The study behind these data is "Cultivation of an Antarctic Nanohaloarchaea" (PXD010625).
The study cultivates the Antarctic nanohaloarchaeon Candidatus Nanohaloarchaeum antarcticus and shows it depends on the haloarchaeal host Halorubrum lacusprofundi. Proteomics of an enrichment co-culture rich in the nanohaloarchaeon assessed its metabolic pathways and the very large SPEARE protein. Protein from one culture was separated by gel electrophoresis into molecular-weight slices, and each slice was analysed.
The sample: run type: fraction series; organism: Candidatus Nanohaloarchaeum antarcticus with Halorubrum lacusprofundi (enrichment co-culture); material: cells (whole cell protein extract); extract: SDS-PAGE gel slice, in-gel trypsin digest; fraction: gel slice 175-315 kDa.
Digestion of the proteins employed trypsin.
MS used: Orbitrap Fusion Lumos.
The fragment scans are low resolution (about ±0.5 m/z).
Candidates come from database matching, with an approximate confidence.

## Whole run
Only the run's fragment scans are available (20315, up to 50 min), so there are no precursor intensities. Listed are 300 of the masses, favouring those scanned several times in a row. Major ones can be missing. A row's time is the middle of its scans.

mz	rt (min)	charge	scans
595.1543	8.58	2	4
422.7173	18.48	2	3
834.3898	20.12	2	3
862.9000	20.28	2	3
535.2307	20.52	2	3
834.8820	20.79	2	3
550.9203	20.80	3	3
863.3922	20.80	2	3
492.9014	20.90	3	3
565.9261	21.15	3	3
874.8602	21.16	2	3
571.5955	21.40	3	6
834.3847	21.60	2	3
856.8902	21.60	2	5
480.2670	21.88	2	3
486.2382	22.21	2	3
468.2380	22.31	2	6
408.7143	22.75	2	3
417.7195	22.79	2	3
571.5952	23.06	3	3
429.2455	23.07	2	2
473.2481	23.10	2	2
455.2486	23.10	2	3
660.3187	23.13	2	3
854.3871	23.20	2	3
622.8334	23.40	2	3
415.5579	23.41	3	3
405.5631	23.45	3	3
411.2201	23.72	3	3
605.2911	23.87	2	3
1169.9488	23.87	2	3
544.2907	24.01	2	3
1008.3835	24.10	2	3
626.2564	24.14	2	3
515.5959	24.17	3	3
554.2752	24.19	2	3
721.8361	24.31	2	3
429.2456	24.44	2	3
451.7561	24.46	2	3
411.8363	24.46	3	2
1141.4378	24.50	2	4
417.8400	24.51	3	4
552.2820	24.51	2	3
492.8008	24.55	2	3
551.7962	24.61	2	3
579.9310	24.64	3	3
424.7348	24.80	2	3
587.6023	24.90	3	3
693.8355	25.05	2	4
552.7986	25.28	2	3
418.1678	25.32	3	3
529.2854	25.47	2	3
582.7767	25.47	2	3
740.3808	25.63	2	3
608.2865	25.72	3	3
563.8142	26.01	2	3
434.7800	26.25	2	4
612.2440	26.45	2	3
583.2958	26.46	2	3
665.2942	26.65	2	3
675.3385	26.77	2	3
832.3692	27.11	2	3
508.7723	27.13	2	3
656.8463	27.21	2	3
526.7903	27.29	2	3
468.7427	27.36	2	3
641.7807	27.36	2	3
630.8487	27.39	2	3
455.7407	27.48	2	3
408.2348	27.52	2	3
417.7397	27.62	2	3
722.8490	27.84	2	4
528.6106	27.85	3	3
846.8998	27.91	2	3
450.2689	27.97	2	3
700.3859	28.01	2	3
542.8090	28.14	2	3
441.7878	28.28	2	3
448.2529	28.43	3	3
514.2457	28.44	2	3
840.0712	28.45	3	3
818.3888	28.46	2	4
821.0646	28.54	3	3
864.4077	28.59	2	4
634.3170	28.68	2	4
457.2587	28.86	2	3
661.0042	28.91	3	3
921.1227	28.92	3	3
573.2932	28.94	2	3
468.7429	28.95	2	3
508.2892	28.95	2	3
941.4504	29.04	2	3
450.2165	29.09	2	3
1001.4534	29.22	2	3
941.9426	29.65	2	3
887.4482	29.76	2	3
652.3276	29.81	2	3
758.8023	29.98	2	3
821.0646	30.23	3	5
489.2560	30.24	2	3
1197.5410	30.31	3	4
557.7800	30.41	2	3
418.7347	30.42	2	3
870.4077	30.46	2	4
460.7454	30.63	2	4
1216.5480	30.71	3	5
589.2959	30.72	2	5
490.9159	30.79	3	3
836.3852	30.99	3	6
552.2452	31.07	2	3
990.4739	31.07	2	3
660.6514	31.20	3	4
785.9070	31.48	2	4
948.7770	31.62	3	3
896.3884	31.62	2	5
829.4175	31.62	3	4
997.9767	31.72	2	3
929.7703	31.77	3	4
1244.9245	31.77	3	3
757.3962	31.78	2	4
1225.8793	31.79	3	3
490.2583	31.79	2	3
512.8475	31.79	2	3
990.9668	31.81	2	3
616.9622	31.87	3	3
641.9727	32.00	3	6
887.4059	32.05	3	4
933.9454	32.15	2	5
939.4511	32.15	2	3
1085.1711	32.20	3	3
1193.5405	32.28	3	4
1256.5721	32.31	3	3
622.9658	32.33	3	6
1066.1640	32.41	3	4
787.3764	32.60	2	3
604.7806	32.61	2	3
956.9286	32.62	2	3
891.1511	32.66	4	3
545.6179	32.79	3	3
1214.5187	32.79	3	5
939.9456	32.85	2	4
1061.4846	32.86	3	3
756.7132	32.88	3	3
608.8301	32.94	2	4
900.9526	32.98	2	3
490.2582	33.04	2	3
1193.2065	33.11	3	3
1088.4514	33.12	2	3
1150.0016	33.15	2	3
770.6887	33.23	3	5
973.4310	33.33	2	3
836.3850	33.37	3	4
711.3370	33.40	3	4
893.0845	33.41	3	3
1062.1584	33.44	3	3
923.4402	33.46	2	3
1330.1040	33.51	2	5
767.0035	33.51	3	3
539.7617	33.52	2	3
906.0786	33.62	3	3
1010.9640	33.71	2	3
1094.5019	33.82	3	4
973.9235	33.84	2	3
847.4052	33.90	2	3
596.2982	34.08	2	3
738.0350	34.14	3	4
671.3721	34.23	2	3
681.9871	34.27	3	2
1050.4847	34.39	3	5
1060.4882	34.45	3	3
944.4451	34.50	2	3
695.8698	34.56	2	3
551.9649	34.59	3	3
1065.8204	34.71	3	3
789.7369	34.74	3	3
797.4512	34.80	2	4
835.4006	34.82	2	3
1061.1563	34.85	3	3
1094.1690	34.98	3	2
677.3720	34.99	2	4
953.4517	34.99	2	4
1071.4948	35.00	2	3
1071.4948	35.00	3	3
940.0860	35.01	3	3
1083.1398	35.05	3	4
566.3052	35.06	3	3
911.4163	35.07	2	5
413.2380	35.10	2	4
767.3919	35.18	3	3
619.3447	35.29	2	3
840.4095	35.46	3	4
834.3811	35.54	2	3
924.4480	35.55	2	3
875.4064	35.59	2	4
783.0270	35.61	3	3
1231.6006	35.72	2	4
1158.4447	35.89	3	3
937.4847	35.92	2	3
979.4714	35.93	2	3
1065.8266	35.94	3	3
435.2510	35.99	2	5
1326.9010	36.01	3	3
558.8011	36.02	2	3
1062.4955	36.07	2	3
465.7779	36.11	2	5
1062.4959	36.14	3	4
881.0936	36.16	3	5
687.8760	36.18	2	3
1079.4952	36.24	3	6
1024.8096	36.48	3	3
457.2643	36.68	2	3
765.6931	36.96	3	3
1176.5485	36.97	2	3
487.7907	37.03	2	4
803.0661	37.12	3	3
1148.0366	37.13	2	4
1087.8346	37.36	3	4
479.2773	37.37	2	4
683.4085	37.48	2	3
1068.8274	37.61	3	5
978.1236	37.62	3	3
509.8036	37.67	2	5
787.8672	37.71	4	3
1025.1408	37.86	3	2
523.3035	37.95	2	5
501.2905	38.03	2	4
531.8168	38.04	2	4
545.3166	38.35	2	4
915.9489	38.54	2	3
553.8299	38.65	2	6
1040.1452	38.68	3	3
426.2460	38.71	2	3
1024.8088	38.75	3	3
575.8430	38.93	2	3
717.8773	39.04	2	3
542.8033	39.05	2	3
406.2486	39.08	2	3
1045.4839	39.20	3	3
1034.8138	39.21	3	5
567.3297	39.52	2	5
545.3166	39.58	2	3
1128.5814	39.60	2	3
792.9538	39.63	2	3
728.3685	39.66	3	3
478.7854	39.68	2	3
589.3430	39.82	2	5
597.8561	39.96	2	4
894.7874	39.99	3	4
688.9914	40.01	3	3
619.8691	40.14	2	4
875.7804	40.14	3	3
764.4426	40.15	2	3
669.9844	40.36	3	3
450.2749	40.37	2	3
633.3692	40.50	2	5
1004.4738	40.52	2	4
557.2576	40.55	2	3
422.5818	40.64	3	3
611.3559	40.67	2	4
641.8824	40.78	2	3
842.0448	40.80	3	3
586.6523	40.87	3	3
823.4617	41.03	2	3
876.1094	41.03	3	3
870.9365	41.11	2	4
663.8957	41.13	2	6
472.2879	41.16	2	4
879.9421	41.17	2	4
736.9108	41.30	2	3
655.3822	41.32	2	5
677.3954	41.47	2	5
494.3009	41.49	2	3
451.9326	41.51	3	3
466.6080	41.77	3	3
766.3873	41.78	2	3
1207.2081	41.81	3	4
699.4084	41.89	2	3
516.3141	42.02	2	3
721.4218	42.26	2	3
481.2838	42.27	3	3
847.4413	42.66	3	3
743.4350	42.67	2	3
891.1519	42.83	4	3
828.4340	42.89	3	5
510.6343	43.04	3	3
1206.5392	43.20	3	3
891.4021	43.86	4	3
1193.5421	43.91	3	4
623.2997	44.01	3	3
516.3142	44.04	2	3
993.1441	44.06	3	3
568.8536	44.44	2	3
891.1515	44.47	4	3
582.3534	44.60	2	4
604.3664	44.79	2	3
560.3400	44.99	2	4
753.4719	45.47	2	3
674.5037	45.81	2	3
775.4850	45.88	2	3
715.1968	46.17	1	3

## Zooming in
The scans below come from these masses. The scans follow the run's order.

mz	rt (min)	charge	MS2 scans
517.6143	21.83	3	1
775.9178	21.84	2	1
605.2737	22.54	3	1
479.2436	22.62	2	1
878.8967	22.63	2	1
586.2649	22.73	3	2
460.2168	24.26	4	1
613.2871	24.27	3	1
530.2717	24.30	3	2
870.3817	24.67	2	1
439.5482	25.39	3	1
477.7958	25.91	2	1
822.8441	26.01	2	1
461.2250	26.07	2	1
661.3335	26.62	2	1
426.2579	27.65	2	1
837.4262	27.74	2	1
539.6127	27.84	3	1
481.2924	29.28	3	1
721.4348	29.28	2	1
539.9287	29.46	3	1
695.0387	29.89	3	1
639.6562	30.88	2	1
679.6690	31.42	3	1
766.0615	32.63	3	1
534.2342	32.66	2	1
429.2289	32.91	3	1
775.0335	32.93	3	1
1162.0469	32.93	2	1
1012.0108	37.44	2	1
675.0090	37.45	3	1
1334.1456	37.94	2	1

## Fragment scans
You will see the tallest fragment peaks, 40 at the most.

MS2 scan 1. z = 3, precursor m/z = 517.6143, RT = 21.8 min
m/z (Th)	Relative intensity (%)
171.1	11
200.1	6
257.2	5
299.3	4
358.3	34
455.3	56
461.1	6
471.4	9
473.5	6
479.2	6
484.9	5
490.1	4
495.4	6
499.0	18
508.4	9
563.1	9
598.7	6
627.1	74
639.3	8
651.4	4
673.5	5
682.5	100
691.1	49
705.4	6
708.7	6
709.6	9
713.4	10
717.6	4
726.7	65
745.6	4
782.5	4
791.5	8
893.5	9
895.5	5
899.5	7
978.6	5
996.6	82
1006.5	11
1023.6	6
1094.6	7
Ion assignments:
358.3 → y4
471.4 → y5
713.4 → y8
899.5 → y10
996.6 → y11
499.0 → y11²⁺
563.1 → y12²⁺
598.7 → y13²⁺
627.1 → y14²⁺
691.1 → y15²⁺
726.7 → y16²⁺
171.1 → b2
299.3 → b3
709.6 → b8
895.5 → b10
639.3 → y7-NH3
978.6 → y11-H2O
717.6 → y16-H2O²⁺
Assignment: VAQGAKPGEGGQLPGGK (near certain)

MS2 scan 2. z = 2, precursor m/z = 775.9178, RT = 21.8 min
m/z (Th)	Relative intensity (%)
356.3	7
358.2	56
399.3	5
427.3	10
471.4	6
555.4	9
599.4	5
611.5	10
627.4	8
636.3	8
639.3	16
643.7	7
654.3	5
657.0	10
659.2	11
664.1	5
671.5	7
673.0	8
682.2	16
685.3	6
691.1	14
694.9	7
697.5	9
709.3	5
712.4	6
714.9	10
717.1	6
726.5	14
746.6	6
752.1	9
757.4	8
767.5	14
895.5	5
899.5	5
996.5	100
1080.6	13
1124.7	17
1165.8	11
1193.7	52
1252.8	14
Same neutral mass as scan 1, at another charge and at about the same time. The peaks in common include that scan's b10, y4, y5, y10, y11, y15²⁺ and y16²⁺.
Ion assignments:
358.2 → y4
471.4 → y5
599.4 → y6
899.5 → y10
996.5 → y11
1124.7 → y12
1252.8 → y14
691.1 → y15²⁺
726.5 → y16²⁺
356.3 → b4
427.3 → b5
555.4 → b6
895.5 → b10
1080.6 → b12
1193.7 → b13
639.3 → y7-NH3
399.3 → a5
Assignment: VAQGAKPGEGGQLPGGK (near certain)

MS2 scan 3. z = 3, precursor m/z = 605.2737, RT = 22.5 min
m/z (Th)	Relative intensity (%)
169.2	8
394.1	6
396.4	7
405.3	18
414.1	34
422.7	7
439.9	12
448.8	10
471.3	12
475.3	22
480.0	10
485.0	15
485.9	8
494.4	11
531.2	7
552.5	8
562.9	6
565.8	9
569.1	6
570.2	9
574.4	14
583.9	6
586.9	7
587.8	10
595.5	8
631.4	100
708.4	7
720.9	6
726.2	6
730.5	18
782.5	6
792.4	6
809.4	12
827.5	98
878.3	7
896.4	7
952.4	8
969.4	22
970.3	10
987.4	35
Ion assignments:
475.3 → y4
574.4 → y5
631.4 → y6
730.5 → y7
827.5 → y8
562.9 → y14³⁺
987.4 → b7
708.4 → b5-H2O
809.4 → b6-H2O
969.4 → b7-H2O
405.3 → y8-H2O²⁺ or b6-H2O²⁺
414.1 → y8²⁺ or b6²⁺
494.4 → b7²⁺ or y9²⁺
970.3 → b7-H2O M+1
Assignment: QC(+57.02)H(+57.02)ENTC(+57.02)PVGVATQR (long shot); (+57.02)-QC(+57.02)HENTC(+57.02)PVGVATQR (long shot); QC(+57.02)HE(+57.02)NTC(+57.02)PVGVATQR (long shot)

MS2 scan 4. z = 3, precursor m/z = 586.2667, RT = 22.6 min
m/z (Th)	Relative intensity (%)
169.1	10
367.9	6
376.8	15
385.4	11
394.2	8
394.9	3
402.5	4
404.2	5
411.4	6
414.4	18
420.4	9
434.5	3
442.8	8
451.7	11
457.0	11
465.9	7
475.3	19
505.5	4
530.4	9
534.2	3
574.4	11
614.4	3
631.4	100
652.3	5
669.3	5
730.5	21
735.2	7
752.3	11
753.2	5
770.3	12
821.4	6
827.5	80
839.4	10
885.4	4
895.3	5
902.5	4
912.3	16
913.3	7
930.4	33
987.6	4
Ion assignments:
404.2 → y3
475.3 → y4
574.4 → y5
631.4 → y6
730.5 → y7
827.5 → y8
414.4 → y8²⁺
987.6 → y9
669.3 → b5
770.3 → b6
930.4 → b7
465.9 → b7²⁺
614.4 → y6-NH3
652.3 → b5-NH3
752.3 → b6-H2O
376.8 → b6-H2O²⁺
912.3 → b7-H2O
457.0 → b7-H2O²⁺
Assignment: QC(+57.02)HENTC(+57.02)PVGVATQR (near certain)

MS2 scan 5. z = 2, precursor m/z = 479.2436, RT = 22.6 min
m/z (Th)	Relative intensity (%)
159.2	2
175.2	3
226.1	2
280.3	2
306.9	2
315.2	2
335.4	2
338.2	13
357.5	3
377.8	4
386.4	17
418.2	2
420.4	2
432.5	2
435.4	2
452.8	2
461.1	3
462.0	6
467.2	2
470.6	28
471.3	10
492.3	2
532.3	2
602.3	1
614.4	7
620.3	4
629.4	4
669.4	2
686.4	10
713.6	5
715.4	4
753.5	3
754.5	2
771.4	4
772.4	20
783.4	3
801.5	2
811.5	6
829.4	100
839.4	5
Ion assignments:
175.2 → y1
338.2 → y2
467.2 → y3
614.4 → y4
715.4 → y5
772.4 → y6
829.4 → y7
620.3 → b6
783.4 → b7
811.5 → y7-H2O
226.1 → b3-NH3
602.3 → b6-H2O
470.6 → parent-H2O²⁺
Assignment: KGGTFEYR (near certain)

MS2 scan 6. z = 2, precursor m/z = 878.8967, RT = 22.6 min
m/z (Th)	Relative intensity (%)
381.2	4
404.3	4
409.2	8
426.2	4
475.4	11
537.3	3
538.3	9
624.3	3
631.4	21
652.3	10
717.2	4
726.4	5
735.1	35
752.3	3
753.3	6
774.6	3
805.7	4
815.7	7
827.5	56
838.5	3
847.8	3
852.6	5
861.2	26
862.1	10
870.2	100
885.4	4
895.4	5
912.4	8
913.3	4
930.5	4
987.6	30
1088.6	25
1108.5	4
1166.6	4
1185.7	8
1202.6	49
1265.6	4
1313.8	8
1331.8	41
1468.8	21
The same neutral mass as scan 4, at another charge and at about the same time. Shared peaks include that scan's b7, y3, y4, y6, y8 and y9.
Ion assignments:
404.3 → y3
475.4 → y4
631.4 → y6
827.5 → y8
987.6 → y9
1088.6 → y10
1202.6 → y11
1331.8 → y12
1468.8 → y13
735.1 → y13²⁺
426.2 → b3
930.5 → b7
1185.7 → y11-NH3
1313.8 → y12-H2O
409.2 → b3-NH3
537.3 → b4-H2O
538.3 → b4-NH3
652.3 → b5-NH3
752.3 → b6-H2O
753.3 → b6-NH3
912.4 → b7-H2O
1108.5 → b9-H2O
1166.6 → b10-NH3
1265.6 → b11-NH3
870.2 → parent-H2O²⁺
Assignment: QC(+57.02)HENTC(+57.02)PVGVATQR (near certain)

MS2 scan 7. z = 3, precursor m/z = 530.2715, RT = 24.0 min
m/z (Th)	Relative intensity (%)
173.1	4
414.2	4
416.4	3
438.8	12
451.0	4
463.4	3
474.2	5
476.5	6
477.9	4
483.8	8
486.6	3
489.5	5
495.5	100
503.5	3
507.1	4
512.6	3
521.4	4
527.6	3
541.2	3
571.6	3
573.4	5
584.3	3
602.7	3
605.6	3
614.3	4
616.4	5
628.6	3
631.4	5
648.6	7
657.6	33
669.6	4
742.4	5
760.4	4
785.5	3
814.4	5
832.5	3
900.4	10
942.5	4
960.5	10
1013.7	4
Ion assignments: no assignments
Assignment: none found

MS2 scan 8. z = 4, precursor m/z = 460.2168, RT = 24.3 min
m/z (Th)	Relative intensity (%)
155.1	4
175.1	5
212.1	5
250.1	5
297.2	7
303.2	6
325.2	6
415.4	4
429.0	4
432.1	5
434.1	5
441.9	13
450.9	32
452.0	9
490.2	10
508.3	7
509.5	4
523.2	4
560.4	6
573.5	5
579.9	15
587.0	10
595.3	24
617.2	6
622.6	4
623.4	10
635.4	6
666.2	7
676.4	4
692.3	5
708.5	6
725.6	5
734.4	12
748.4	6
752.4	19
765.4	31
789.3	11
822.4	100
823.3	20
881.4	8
Ion assignments:
175.1 → y1
450.9 → y3
881.4 → y7
587.0 → y10²⁺
622.6 → y11²⁺
734.4 → y13²⁺
579.9 → y16³⁺
508.3 → b5
595.3 → b6
434.1 → y3-NH3
490.2 → b5-H2O or y13³⁺
452.0 → y3 M+1
Assignment: TGLVHSAPGHGEEDFER (near certain)

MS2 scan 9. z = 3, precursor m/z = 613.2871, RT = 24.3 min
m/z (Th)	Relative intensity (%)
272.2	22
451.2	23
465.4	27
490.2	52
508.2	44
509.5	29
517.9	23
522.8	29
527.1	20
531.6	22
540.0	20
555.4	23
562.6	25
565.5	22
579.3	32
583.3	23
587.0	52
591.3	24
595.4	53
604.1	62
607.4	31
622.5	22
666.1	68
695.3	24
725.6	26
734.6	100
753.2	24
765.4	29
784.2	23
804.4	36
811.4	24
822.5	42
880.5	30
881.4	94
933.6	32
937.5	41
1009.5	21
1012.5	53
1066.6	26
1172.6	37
The same neutral mass as scan 8, in a different charge state and at about the same time. The peaks in common include scan 8's b6, y3, y7, y10²⁺, y11²⁺ and y13²⁺.
Ion assignments:
451.2 → y3
695.3 → y5
881.4 → y7
1172.6 → y10
587.0 → y10²⁺
622.5 → y11²⁺
666.1 → y12²⁺
734.6 → y13²⁺
490.2 → y13³⁺
784.2 → y14²⁺
272.2 → b3
595.4 → b6
555.4 → b16³⁺
508.2 → b5 or b11²⁺
607.4 → parent-H2O³⁺
Assignment: TGLVHSAPGHGEEDFER (near certain)

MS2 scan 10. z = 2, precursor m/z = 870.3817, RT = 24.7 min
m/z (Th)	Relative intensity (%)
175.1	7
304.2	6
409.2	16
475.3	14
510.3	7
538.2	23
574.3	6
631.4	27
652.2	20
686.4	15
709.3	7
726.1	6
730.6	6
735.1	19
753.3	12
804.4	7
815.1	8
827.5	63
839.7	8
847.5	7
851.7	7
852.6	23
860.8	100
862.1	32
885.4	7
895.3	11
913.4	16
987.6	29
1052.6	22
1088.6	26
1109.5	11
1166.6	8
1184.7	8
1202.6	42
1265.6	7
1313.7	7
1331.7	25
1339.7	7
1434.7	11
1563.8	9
Compared with scan 4, this peptide measures about 17.03 Da lighter. The peaks in common include that scan's y4, y5, y6, y7, y8 and y9. Shifted by that mass: that scan's b5 to 652.2, b6 to 753.3, b7 to 913.4.
Ion assignments:
175.1 → y1
475.3 → y4
574.3 → y5
631.4 → y6
730.6 → y7
827.5 → y8
987.6 → y9
1088.6 → y10
1202.6 → y11
1331.7 → y12
735.1 → y13²⁺
815.1 → y14²⁺
409.2 → b3
538.2 → b4
652.2 → b5
753.3 → b6
913.4 → b7
1109.5 → b9
1166.6 → b10
1265.6 → b11
1184.7 → y11-H2O
1313.7 → y12-H2O
726.1 → y13-H2O²⁺
895.3 → b7-H2O
510.3 → a4
885.4 → a7
Assignment: (-17.03)-QC(+57.02)HENTC(+57.02)PVGVATQR (near certain)

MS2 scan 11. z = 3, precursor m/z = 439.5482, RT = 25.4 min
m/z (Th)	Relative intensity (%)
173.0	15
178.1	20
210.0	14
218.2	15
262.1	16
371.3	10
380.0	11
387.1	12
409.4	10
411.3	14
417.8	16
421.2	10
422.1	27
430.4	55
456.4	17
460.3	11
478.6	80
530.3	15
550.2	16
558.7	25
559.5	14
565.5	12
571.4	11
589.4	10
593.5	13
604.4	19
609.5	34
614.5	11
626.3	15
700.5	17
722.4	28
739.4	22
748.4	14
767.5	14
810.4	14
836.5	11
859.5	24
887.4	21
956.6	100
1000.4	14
Ion assignments:
218.2 → y2
593.5 → y5
722.4 → y6
859.5 → y7
430.4 → y7²⁺
956.6 → y8
478.6 → y8²⁺
609.5 → y10²⁺
411.3 → b7-H2O²⁺
Assignment: VTC(+57.02)PHEDFIAK (near certain)

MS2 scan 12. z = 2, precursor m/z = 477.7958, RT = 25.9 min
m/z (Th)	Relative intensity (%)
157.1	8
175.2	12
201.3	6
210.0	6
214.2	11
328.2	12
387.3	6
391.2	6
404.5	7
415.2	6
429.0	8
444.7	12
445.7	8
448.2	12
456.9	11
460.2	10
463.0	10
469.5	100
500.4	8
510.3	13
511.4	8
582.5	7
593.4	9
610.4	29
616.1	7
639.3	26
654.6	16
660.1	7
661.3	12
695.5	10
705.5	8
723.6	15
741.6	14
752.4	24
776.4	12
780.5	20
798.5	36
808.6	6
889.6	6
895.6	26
Ion assignments:
175.2 → y1
654.6 → y6
741.6 → y7
798.5 → y8
214.2 → b2
511.4 → b5
610.4 → b6
723.6 → b7
780.5 → b8
593.4 → b6-NH3
705.5 → b7-H2O
582.5 → a6
695.5 → a7
Assignment: RGSPLVLGR (near certain)

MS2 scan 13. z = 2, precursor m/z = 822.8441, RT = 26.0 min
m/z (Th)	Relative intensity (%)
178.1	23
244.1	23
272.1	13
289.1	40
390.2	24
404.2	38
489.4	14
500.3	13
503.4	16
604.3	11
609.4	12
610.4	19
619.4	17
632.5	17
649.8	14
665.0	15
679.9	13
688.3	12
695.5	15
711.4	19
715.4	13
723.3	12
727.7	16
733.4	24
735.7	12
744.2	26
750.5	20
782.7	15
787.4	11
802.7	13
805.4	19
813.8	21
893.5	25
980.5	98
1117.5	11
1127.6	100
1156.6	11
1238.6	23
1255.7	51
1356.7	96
Ion assignments:
244.1 → y2
404.2 → y3
503.4 → y4
632.5 → y5
733.4 → y6
893.5 → y7
980.5 → y8
1127.6 → y9
1255.7 → y10
1356.7 → y11
289.1 → b2
390.2 → b3
715.4 → y6-H2O
1238.6 → y10-NH3
619.4 → y10-H2O²⁺
272.1 → b2-NH3
500.3 → b4-H2O
813.8 → parent-H2O²⁺
Assignment: C(+57.02)QTQFSC(+57.02)TEVC(+57.02)PK (near certain)

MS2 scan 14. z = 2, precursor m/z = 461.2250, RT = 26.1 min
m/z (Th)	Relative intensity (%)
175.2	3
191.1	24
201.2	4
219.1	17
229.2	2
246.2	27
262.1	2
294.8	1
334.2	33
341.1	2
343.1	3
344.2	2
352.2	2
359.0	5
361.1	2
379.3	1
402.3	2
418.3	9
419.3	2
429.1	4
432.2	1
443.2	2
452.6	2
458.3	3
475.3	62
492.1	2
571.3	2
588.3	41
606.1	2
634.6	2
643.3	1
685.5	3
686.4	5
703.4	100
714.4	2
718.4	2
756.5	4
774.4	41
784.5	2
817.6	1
Ion assignments:
175.2 → y1
246.2 → y2
418.3 → y4
475.3 → y5
588.3 → y6
703.4 → y7
774.4 → y8
219.1 → b2
334.2 → b3
458.3 → y5-NH3
571.3 → y6-NH3
686.4 → y7-NH3
756.5 → y8-H2O
201.2 → b2-H2O
191.1 → a2
Assignment: FADLGGDAR (near certain)

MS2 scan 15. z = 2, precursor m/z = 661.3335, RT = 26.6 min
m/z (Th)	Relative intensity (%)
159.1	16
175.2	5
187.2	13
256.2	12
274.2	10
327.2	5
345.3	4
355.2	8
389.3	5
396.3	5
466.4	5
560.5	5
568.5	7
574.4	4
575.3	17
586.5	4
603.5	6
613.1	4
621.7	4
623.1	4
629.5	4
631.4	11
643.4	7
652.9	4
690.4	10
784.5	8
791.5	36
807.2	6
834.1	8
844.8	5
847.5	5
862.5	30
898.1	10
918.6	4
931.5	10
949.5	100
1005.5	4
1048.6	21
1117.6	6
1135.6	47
Ion assignments:
175.2 → y1
389.3 → y3
575.3 → y5
690.4 → y6
791.5 → y7
396.3 → y7²⁺
862.5 → y8
949.5 → y9
1048.6 → y10
1135.6 → y11
568.5 → y11²⁺
187.2 → b2
274.2 → b3
931.5 → y9-H2O
1117.6 → y11-H2O
256.2 → b3-H2O
355.2 → b4-H2O
159.1 → a2
345.3 → a4
Assignment: SVSVSATDADITR (near certain)

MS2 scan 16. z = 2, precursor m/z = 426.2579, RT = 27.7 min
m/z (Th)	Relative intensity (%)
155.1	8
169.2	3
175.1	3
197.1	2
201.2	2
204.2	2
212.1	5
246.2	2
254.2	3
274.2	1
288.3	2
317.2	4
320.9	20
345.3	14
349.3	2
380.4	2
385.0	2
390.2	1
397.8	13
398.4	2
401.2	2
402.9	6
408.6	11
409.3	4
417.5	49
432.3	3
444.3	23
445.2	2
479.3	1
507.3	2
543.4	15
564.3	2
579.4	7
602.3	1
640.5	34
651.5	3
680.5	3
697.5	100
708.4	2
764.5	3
Ion assignments:
175.1 → y1
345.3 → y3
444.3 → y4
543.4 → y5
640.5 → y6
320.9 → y6²⁺
697.5 → y7
349.3 → y7²⁺
397.8 → y8²⁺
155.1 → b2
212.1 → b3
507.3 → b6
564.3 → b7
680.5 → y7-NH3
390.2 → b5-H2O
417.5 → parent-H2O²⁺
445.2 → y4 M+1
Assignment: GPGPVVGLR (near certain)

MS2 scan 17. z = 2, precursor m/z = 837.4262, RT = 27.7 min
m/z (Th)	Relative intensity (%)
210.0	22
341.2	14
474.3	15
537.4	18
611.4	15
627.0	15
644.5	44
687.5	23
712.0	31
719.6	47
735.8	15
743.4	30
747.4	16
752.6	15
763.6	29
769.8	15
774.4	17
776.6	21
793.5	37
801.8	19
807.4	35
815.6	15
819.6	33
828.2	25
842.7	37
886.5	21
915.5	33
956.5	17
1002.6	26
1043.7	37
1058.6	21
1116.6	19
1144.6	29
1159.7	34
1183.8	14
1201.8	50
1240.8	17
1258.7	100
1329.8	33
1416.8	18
Ion assignments:
474.3 → y4
644.5 → y6
743.4 → y7
915.5 → y8
1043.7 → y9
1144.6 → y10
1201.8 → y11
1258.7 → y12
1329.8 → y13
1416.8 → y14
1240.8 → y12-H2O
Assignment: VGTSAGGTQD(+57.02)VGLAVER (very likely)

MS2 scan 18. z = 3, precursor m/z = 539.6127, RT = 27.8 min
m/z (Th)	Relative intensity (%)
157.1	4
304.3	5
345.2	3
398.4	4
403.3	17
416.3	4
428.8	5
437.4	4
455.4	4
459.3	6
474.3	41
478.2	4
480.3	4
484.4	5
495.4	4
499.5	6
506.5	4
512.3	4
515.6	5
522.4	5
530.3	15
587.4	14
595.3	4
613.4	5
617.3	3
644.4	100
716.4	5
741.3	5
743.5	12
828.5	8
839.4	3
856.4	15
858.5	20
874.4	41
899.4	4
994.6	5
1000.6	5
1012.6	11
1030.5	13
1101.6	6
Relative to scan 17, the neutral mass is about 57.02 Da lighter. Recurring here: scan 17's y4, y6 and y7. Moved by the same mass: that scan's y8 to 858.5.
Ion assignments:
304.3 → y2
403.3 → y3
474.3 → y4
587.4 → y5
644.4 → y6
743.5 → y7
858.5 → y8
345.2 → b4
416.3 → b5
530.3 → b7
874.4 → b10
1030.5 → b12
455.4 → b6-H2O
512.3 → b7-H2O
613.4 → b8-H2O
741.3 → b9-H2O
856.4 → b10-H2O
428.8 → b10-H2O²⁺
478.2 → b11-H2O²⁺
1012.6 → b12-H2O
Assignment: VGTSAGGTQDVGLAVER (near certain)

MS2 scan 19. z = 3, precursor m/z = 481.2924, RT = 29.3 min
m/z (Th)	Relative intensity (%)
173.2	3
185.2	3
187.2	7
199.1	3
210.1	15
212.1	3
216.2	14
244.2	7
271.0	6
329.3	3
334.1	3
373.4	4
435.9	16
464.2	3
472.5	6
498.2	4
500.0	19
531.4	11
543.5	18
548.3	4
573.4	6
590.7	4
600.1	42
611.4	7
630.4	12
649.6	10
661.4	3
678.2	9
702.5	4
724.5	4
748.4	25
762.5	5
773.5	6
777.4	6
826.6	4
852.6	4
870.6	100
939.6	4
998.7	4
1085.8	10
Ion assignments:
373.4 → y3
187.2 → y3²⁺
472.5 → y4
573.4 → y5
702.5 → y6
773.5 → y7
870.6 → y8
435.9 → y8²⁺
998.7 → y9
500.0 → y9²⁺
1085.8 → y10
543.5 → y10²⁺
600.1 → y11²⁺
649.6 → y12²⁺
678.2 → y13²⁺
244.2 → b3
216.2 → a3
329.3 → a4
Assignment: SGVISKPAETVLLK (near certain)

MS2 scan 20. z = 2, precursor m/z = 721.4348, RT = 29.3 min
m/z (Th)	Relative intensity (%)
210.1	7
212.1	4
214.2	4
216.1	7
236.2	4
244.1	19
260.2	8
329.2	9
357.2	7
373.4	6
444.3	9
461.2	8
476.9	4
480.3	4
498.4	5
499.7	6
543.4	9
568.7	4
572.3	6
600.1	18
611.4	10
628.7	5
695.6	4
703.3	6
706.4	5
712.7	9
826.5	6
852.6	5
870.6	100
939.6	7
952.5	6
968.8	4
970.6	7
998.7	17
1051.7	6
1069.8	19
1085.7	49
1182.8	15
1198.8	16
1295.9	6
The same neutral mass as scan 19, at another charge and at about the same time. Recurring here: that scan's b3, y3, y8, y9, y10, y10²⁺ and y11²⁺.
Ion assignments:
260.2 → y2
373.4 → y3
870.6 → y8
998.7 → y9
1085.7 → y10
543.4 → y10²⁺
1198.8 → y11
600.1 → y11²⁺
244.1 → b3
357.2 → b4
444.3 → b5
572.3 → b6
970.6 → b10
1069.8 → b11
1182.8 → b12
1295.9 → b13
952.5 → b10-H2O
1051.7 → b11-H2O
216.1 → a3
329.2 → a4
712.7 → parent-H2O²⁺
Assignment: SGVISKPAETVLLK (near certain)

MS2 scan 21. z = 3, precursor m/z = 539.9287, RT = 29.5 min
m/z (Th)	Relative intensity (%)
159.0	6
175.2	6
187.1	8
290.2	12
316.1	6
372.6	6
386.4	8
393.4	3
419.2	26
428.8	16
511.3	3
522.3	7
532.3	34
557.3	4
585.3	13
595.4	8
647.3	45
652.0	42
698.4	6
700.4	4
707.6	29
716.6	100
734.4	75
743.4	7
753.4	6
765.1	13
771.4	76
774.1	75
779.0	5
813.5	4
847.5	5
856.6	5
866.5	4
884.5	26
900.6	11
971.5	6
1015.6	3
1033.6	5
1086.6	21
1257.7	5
Ion assignments:
175.2 → y1
290.2 → y2
419.2 → y3
532.3 → y4
647.3 → y5
734.4 → y6
847.5 → y7
1033.6 → y9
595.4 → y10²⁺
652.0 → y11²⁺
716.6 → y12²⁺
774.1 → y13²⁺
187.1 → b2
316.1 → b3
585.3 → b5
771.4 → b7
386.4 → b7²⁺
884.5 → b8
971.5 → b9
1086.6 → b10
1015.6 → y9-H2O
707.6 → y12-H2O²⁺
765.1 → y13-H2O²⁺
753.4 → b7-H2O
866.5 → b8-H2O
159.0 → a2
557.3 → a5
Assignment: ADEIRGEISDLEDR (near certain)

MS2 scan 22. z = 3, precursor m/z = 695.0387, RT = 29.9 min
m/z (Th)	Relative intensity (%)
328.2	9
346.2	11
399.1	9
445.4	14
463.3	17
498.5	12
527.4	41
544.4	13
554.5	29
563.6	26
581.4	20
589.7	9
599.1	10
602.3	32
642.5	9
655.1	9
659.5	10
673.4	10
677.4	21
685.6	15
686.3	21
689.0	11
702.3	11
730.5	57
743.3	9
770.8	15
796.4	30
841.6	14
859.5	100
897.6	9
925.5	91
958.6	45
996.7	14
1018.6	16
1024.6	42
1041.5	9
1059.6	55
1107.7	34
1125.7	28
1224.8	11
Ion assignments:
346.2 → y3
445.4 → y4
544.4 → y5
673.4 → y6
730.5 → y7
859.5 → y8
958.6 → y9
1059.6 → y10
702.3 → y13²⁺
527.4 → b5
796.4 → b8
399.1 → b8²⁺
925.5 → b9
463.3 → b9²⁺
1024.6 → b10
1125.7 → b11
563.6 → b11²⁺
1224.8 → b12
677.4 → b13²⁺
328.2 → y3-H2O
841.6 → y8-H2O
554.5 → b11-H2O²⁺
Assignment: VRGLTPGDEVTVEGEVVQAK (near certain)

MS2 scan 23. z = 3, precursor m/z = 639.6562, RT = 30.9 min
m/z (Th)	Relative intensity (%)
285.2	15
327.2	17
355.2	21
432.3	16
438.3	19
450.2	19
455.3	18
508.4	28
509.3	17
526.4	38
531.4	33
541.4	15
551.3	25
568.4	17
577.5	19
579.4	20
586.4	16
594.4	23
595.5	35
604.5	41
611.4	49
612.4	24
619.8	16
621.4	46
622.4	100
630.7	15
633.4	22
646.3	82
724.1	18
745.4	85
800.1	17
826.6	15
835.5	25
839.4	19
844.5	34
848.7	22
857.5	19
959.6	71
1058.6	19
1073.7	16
Ion assignments:
432.3 → y3
531.4 → y4
646.3 → y5
745.4 → y6
844.5 → y7
959.6 → y8
1058.6 → y9
724.1 → y13²⁺
1073.7 → b11
826.6 → y7-H2O
857.5 → y16-H2O²⁺
Assignment: GQLTAGETTVDVVDVQER (near certain)

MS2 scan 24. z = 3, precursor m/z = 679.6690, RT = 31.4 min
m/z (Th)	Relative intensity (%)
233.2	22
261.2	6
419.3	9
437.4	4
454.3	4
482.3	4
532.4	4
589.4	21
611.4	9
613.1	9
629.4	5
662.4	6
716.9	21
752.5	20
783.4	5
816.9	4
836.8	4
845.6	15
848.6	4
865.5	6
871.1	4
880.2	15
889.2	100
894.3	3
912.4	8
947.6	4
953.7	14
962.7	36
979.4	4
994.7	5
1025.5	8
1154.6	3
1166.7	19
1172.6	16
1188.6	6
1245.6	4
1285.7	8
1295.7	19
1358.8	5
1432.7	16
Ion assignments:
419.3 → y4
532.4 → y5
589.4 → y6
752.5 → y7
865.5 → y8
994.7 → y9
1166.7 → y11
1295.7 → y12
1432.7 → y13
716.9 → y13²⁺
816.9 → y15²⁺
845.6 → y16²⁺
889.2 → y17²⁺
962.7 → y18²⁺
261.2 → b2
1172.6 → b11
1285.7 → b12
848.6 → y8-NH3
880.2 → y17-H2O²⁺
953.7 → y18-H2O²⁺
1025.5 → b10-H2O
1154.6 → b11-H2O
233.2 → a2
Assignment: LFSGTVHEGDELYGIGSQK (near certain)

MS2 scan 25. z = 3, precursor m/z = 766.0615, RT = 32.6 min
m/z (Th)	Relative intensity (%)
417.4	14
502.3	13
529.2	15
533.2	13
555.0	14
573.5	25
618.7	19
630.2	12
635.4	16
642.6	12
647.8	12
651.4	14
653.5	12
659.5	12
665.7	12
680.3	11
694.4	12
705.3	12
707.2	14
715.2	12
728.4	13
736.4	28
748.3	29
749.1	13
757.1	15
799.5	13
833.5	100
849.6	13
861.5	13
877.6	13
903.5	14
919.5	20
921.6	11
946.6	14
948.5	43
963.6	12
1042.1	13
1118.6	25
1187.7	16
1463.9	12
Ion assignments:
502.3 → y4
573.5 → y5
736.4 → y6
833.5 → y7
417.4 → y7²⁺
948.5 → y8
1118.6 → y10
946.6 → y16²⁺
728.4 → y18³⁺
533.2 → b4
921.6 → b7
618.7 → b10²⁺
1463.9 → b12
903.5 → b7-H2O
Assignment: LYKQFLQEQGLDPYAVNNR (near certain)

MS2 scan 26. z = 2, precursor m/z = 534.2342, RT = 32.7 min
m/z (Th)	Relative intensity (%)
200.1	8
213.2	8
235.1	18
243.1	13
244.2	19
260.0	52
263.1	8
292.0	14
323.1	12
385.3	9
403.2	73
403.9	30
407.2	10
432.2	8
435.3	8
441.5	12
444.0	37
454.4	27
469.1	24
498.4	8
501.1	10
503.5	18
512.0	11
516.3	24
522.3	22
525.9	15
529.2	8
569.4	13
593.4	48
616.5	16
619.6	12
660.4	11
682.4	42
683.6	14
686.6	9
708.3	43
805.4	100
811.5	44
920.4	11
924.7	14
Ion assignments:
407.2 → y3
593.4 → y4
708.3 → y5
805.4 → y6
403.2 → y6²⁺
920.4 → y7
263.1 → b2
235.1 → a2
Assignment: FDPDWMTR (very likely)

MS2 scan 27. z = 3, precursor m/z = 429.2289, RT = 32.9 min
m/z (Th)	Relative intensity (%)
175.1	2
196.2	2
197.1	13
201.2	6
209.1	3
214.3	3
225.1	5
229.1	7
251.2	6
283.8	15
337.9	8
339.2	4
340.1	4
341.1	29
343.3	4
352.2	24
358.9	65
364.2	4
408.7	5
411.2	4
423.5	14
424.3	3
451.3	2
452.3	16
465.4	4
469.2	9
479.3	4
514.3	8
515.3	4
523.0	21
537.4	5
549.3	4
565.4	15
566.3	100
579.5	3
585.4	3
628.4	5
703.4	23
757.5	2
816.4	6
Ion assignments:
175.1 → y1
469.2 → y3
566.3 → y4
703.4 → y5
816.4 → y6
408.7 → y6²⁺
465.4 → y7²⁺
523.0 → y8²⁺
579.5 → y9²⁺
451.3 → y3-H2O
549.3 → y4-NH3
225.1 → b2-NH3
339.2 → b3-H2O
452.3 → b4-H2O
565.4 → b5-H2O
423.5 → parent-H2O³⁺
Assignment: QLDLLHPMYR (near certain)

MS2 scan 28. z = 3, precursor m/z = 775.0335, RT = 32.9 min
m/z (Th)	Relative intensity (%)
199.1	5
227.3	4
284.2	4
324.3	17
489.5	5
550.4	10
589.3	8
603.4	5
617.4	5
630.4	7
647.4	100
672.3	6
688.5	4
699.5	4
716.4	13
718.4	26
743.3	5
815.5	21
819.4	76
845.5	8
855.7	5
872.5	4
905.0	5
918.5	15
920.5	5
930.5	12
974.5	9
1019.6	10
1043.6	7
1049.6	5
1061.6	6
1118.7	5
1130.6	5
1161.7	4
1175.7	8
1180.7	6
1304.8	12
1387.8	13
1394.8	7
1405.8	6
Ion assignments:
550.4 → y5
647.4 → y6
324.3 → y6²⁺
718.4 → y7
819.4 → y8
918.5 → y9
1019.6 → y10
603.4 → y12²⁺
227.3 → b2
489.5 → b4
617.4 → b5
716.4 → b6
845.5 → b7
974.5 → b8
1061.6 → b9
1118.7 → b10
1175.7 → b11
1304.8 → b12
1405.8 → b13
630.4 → y6-NH3
1130.6 → y11-H2O
699.5 → b6-NH3
1043.6 → b9-H2O
1387.8 → b13-H2O
688.5 → a6
Assignment: ILFDQVEESGGETVTAPGASC(+57.02)R (near certain)

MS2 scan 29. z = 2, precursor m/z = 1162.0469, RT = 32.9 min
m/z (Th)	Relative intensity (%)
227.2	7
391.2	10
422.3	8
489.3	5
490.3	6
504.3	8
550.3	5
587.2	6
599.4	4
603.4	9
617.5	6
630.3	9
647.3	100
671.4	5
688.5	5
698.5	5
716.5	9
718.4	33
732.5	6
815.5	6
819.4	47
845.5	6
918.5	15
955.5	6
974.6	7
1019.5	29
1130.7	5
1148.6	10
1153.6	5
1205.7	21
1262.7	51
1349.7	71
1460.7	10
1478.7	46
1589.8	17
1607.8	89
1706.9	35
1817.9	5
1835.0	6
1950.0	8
Same neutral mass as scan 28, at another charge and at about the same time. Recurring here: scan 28's b8, y5, y6, y7, y8, y9, y10 and y12²⁺.
Ion assignments:
422.3 → y3
550.3 → y5
647.3 → y6
718.4 → y7
819.4 → y8
918.5 → y9
1019.5 → y10
1148.6 → y11
1205.7 → y12
603.4 → y12²⁺
1262.7 → y13
1349.7 → y14
1478.7 → y15
1607.8 → y16
1706.9 → y17
1835.0 → y18
1950.0 → y19
227.2 → b2
489.3 → b4
617.5 → b5
716.5 → b6
845.5 → b7
974.6 → b8
630.3 → y6-NH3
1130.7 → y11-H2O
1460.7 → y15-H2O
1589.8 → y16-H2O
1817.9 → y18-NH3
599.4 → b5-H2O
698.5 → b6-H2O
688.5 → a6
Assignment: ILFDQVEESGGETVTAPGASC(+57.02)R (near certain)

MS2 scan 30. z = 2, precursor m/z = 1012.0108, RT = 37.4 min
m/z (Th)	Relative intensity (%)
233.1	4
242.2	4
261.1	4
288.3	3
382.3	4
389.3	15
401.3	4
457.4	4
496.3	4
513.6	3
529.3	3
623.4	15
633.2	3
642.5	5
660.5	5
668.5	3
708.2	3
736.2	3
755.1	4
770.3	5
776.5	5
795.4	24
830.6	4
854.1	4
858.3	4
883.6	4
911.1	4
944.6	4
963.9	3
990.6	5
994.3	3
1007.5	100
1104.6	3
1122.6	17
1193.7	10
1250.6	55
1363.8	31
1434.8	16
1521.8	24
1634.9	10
Ion assignments:
288.3 → y2
623.4 → y5
795.4 → y7
1007.5 → y9
1122.6 → y10
1193.7 → y11
1250.6 → y12
1363.8 → y13
1434.8 → y14
1521.8 → y15
1634.9 → y16
261.1 → b2
389.3 → b3
660.5 → b6
830.6 → b8
990.6 → y9-NH3
1104.6 → y10-H2O
642.5 → b6-H2O
883.6 → b9-H2O
233.1 → a2
Assignment: FLQLSALGADPDGDTAYIR (near certain)

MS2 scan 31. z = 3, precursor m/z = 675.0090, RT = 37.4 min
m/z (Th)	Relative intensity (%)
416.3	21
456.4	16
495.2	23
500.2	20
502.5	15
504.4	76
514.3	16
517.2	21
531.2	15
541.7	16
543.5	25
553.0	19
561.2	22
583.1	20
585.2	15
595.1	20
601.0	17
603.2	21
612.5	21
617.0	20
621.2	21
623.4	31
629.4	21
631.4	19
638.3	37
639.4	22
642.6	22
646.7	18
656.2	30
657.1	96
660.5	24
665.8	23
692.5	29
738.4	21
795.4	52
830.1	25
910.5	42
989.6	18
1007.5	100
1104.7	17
Same neutral mass as scan 30, in a different charge state and at about the same time. Recurring here: scan 30's b6, y5, y7 and y9.
Ion assignments:
623.4 → y5
738.4 → y6
795.4 → y7
910.5 → y8
1007.5 → y9
504.4 → y9²⁺
660.5 → b6
617.0 → y12-H2O²⁺
Assignment: FLQLSALGADPDGDTAYIR (very likely)

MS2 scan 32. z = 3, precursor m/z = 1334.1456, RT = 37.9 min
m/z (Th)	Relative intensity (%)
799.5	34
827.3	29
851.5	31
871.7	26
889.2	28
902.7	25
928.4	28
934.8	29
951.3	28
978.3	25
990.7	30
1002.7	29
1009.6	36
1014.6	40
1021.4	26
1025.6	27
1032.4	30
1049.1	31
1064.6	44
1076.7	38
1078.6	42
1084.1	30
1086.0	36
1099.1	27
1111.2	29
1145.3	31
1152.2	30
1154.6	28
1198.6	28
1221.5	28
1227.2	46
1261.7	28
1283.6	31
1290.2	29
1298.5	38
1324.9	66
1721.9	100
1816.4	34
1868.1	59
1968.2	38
Ion assignments: no assignments
Assignment: no confident match

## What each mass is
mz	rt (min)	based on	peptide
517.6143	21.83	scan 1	VAQGAKPGEGGQLPGGK
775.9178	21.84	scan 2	VAQGAKPGEGGQLPGGK
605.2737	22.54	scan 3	QC(+57.02)H(+57.02)ENTC(+57.02)PVGVATQR (only a guess)
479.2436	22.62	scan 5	KGGTFEYR
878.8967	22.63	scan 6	QC(+57.02)HENTC(+57.02)PVGVATQR
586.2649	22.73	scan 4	QC(+57.02)HENTC(+57.02)PVGVATQR
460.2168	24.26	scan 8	TGLVHSAPGHGEEDFER
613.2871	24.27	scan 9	TGLVHSAPGHGEEDFER
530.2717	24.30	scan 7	not assigned
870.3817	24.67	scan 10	(-17.03)-QC(+57.02)HENTC(+57.02)PVGVATQR
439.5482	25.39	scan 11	VTC(+57.02)PHEDFIAK
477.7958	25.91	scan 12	RGSPLVLGR
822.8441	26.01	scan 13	C(+57.02)QTQFSC(+57.02)TEVC(+57.02)PK
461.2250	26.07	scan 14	FADLGGDAR
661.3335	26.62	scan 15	SVSVSATDADITR
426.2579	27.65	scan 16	GPGPVVGLR
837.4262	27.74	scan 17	VGTSAGGTQD(+57.02)VGLAVER
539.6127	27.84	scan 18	VGTSAGGTQDVGLAVER
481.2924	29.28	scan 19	SGVISKPAETVLLK
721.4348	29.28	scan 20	SGVISKPAETVLLK
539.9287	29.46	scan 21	ADEIRGEISDLEDR
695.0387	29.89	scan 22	VRGLTPGDEVTVEGEVVQAK
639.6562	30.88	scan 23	GQLTAGETTVDVVDVQER
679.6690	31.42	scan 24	LFSGTVHEGDELYGIGSQK
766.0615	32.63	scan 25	LYKQFLQEQGLDPYAVNNR
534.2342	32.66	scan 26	FDPDWMTR
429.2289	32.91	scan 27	QLDLLHPMYR
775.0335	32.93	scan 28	ILFDQVEESGGETVTAPGASC(+57.02)R
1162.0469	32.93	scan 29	ILFDQVEESGGETVTAPGASC(+57.02)R
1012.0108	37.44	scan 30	FLQLSALGADPDGDTAYIR
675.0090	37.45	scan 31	FLQLSALGADPDGDTAYIR
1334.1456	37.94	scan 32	not assigned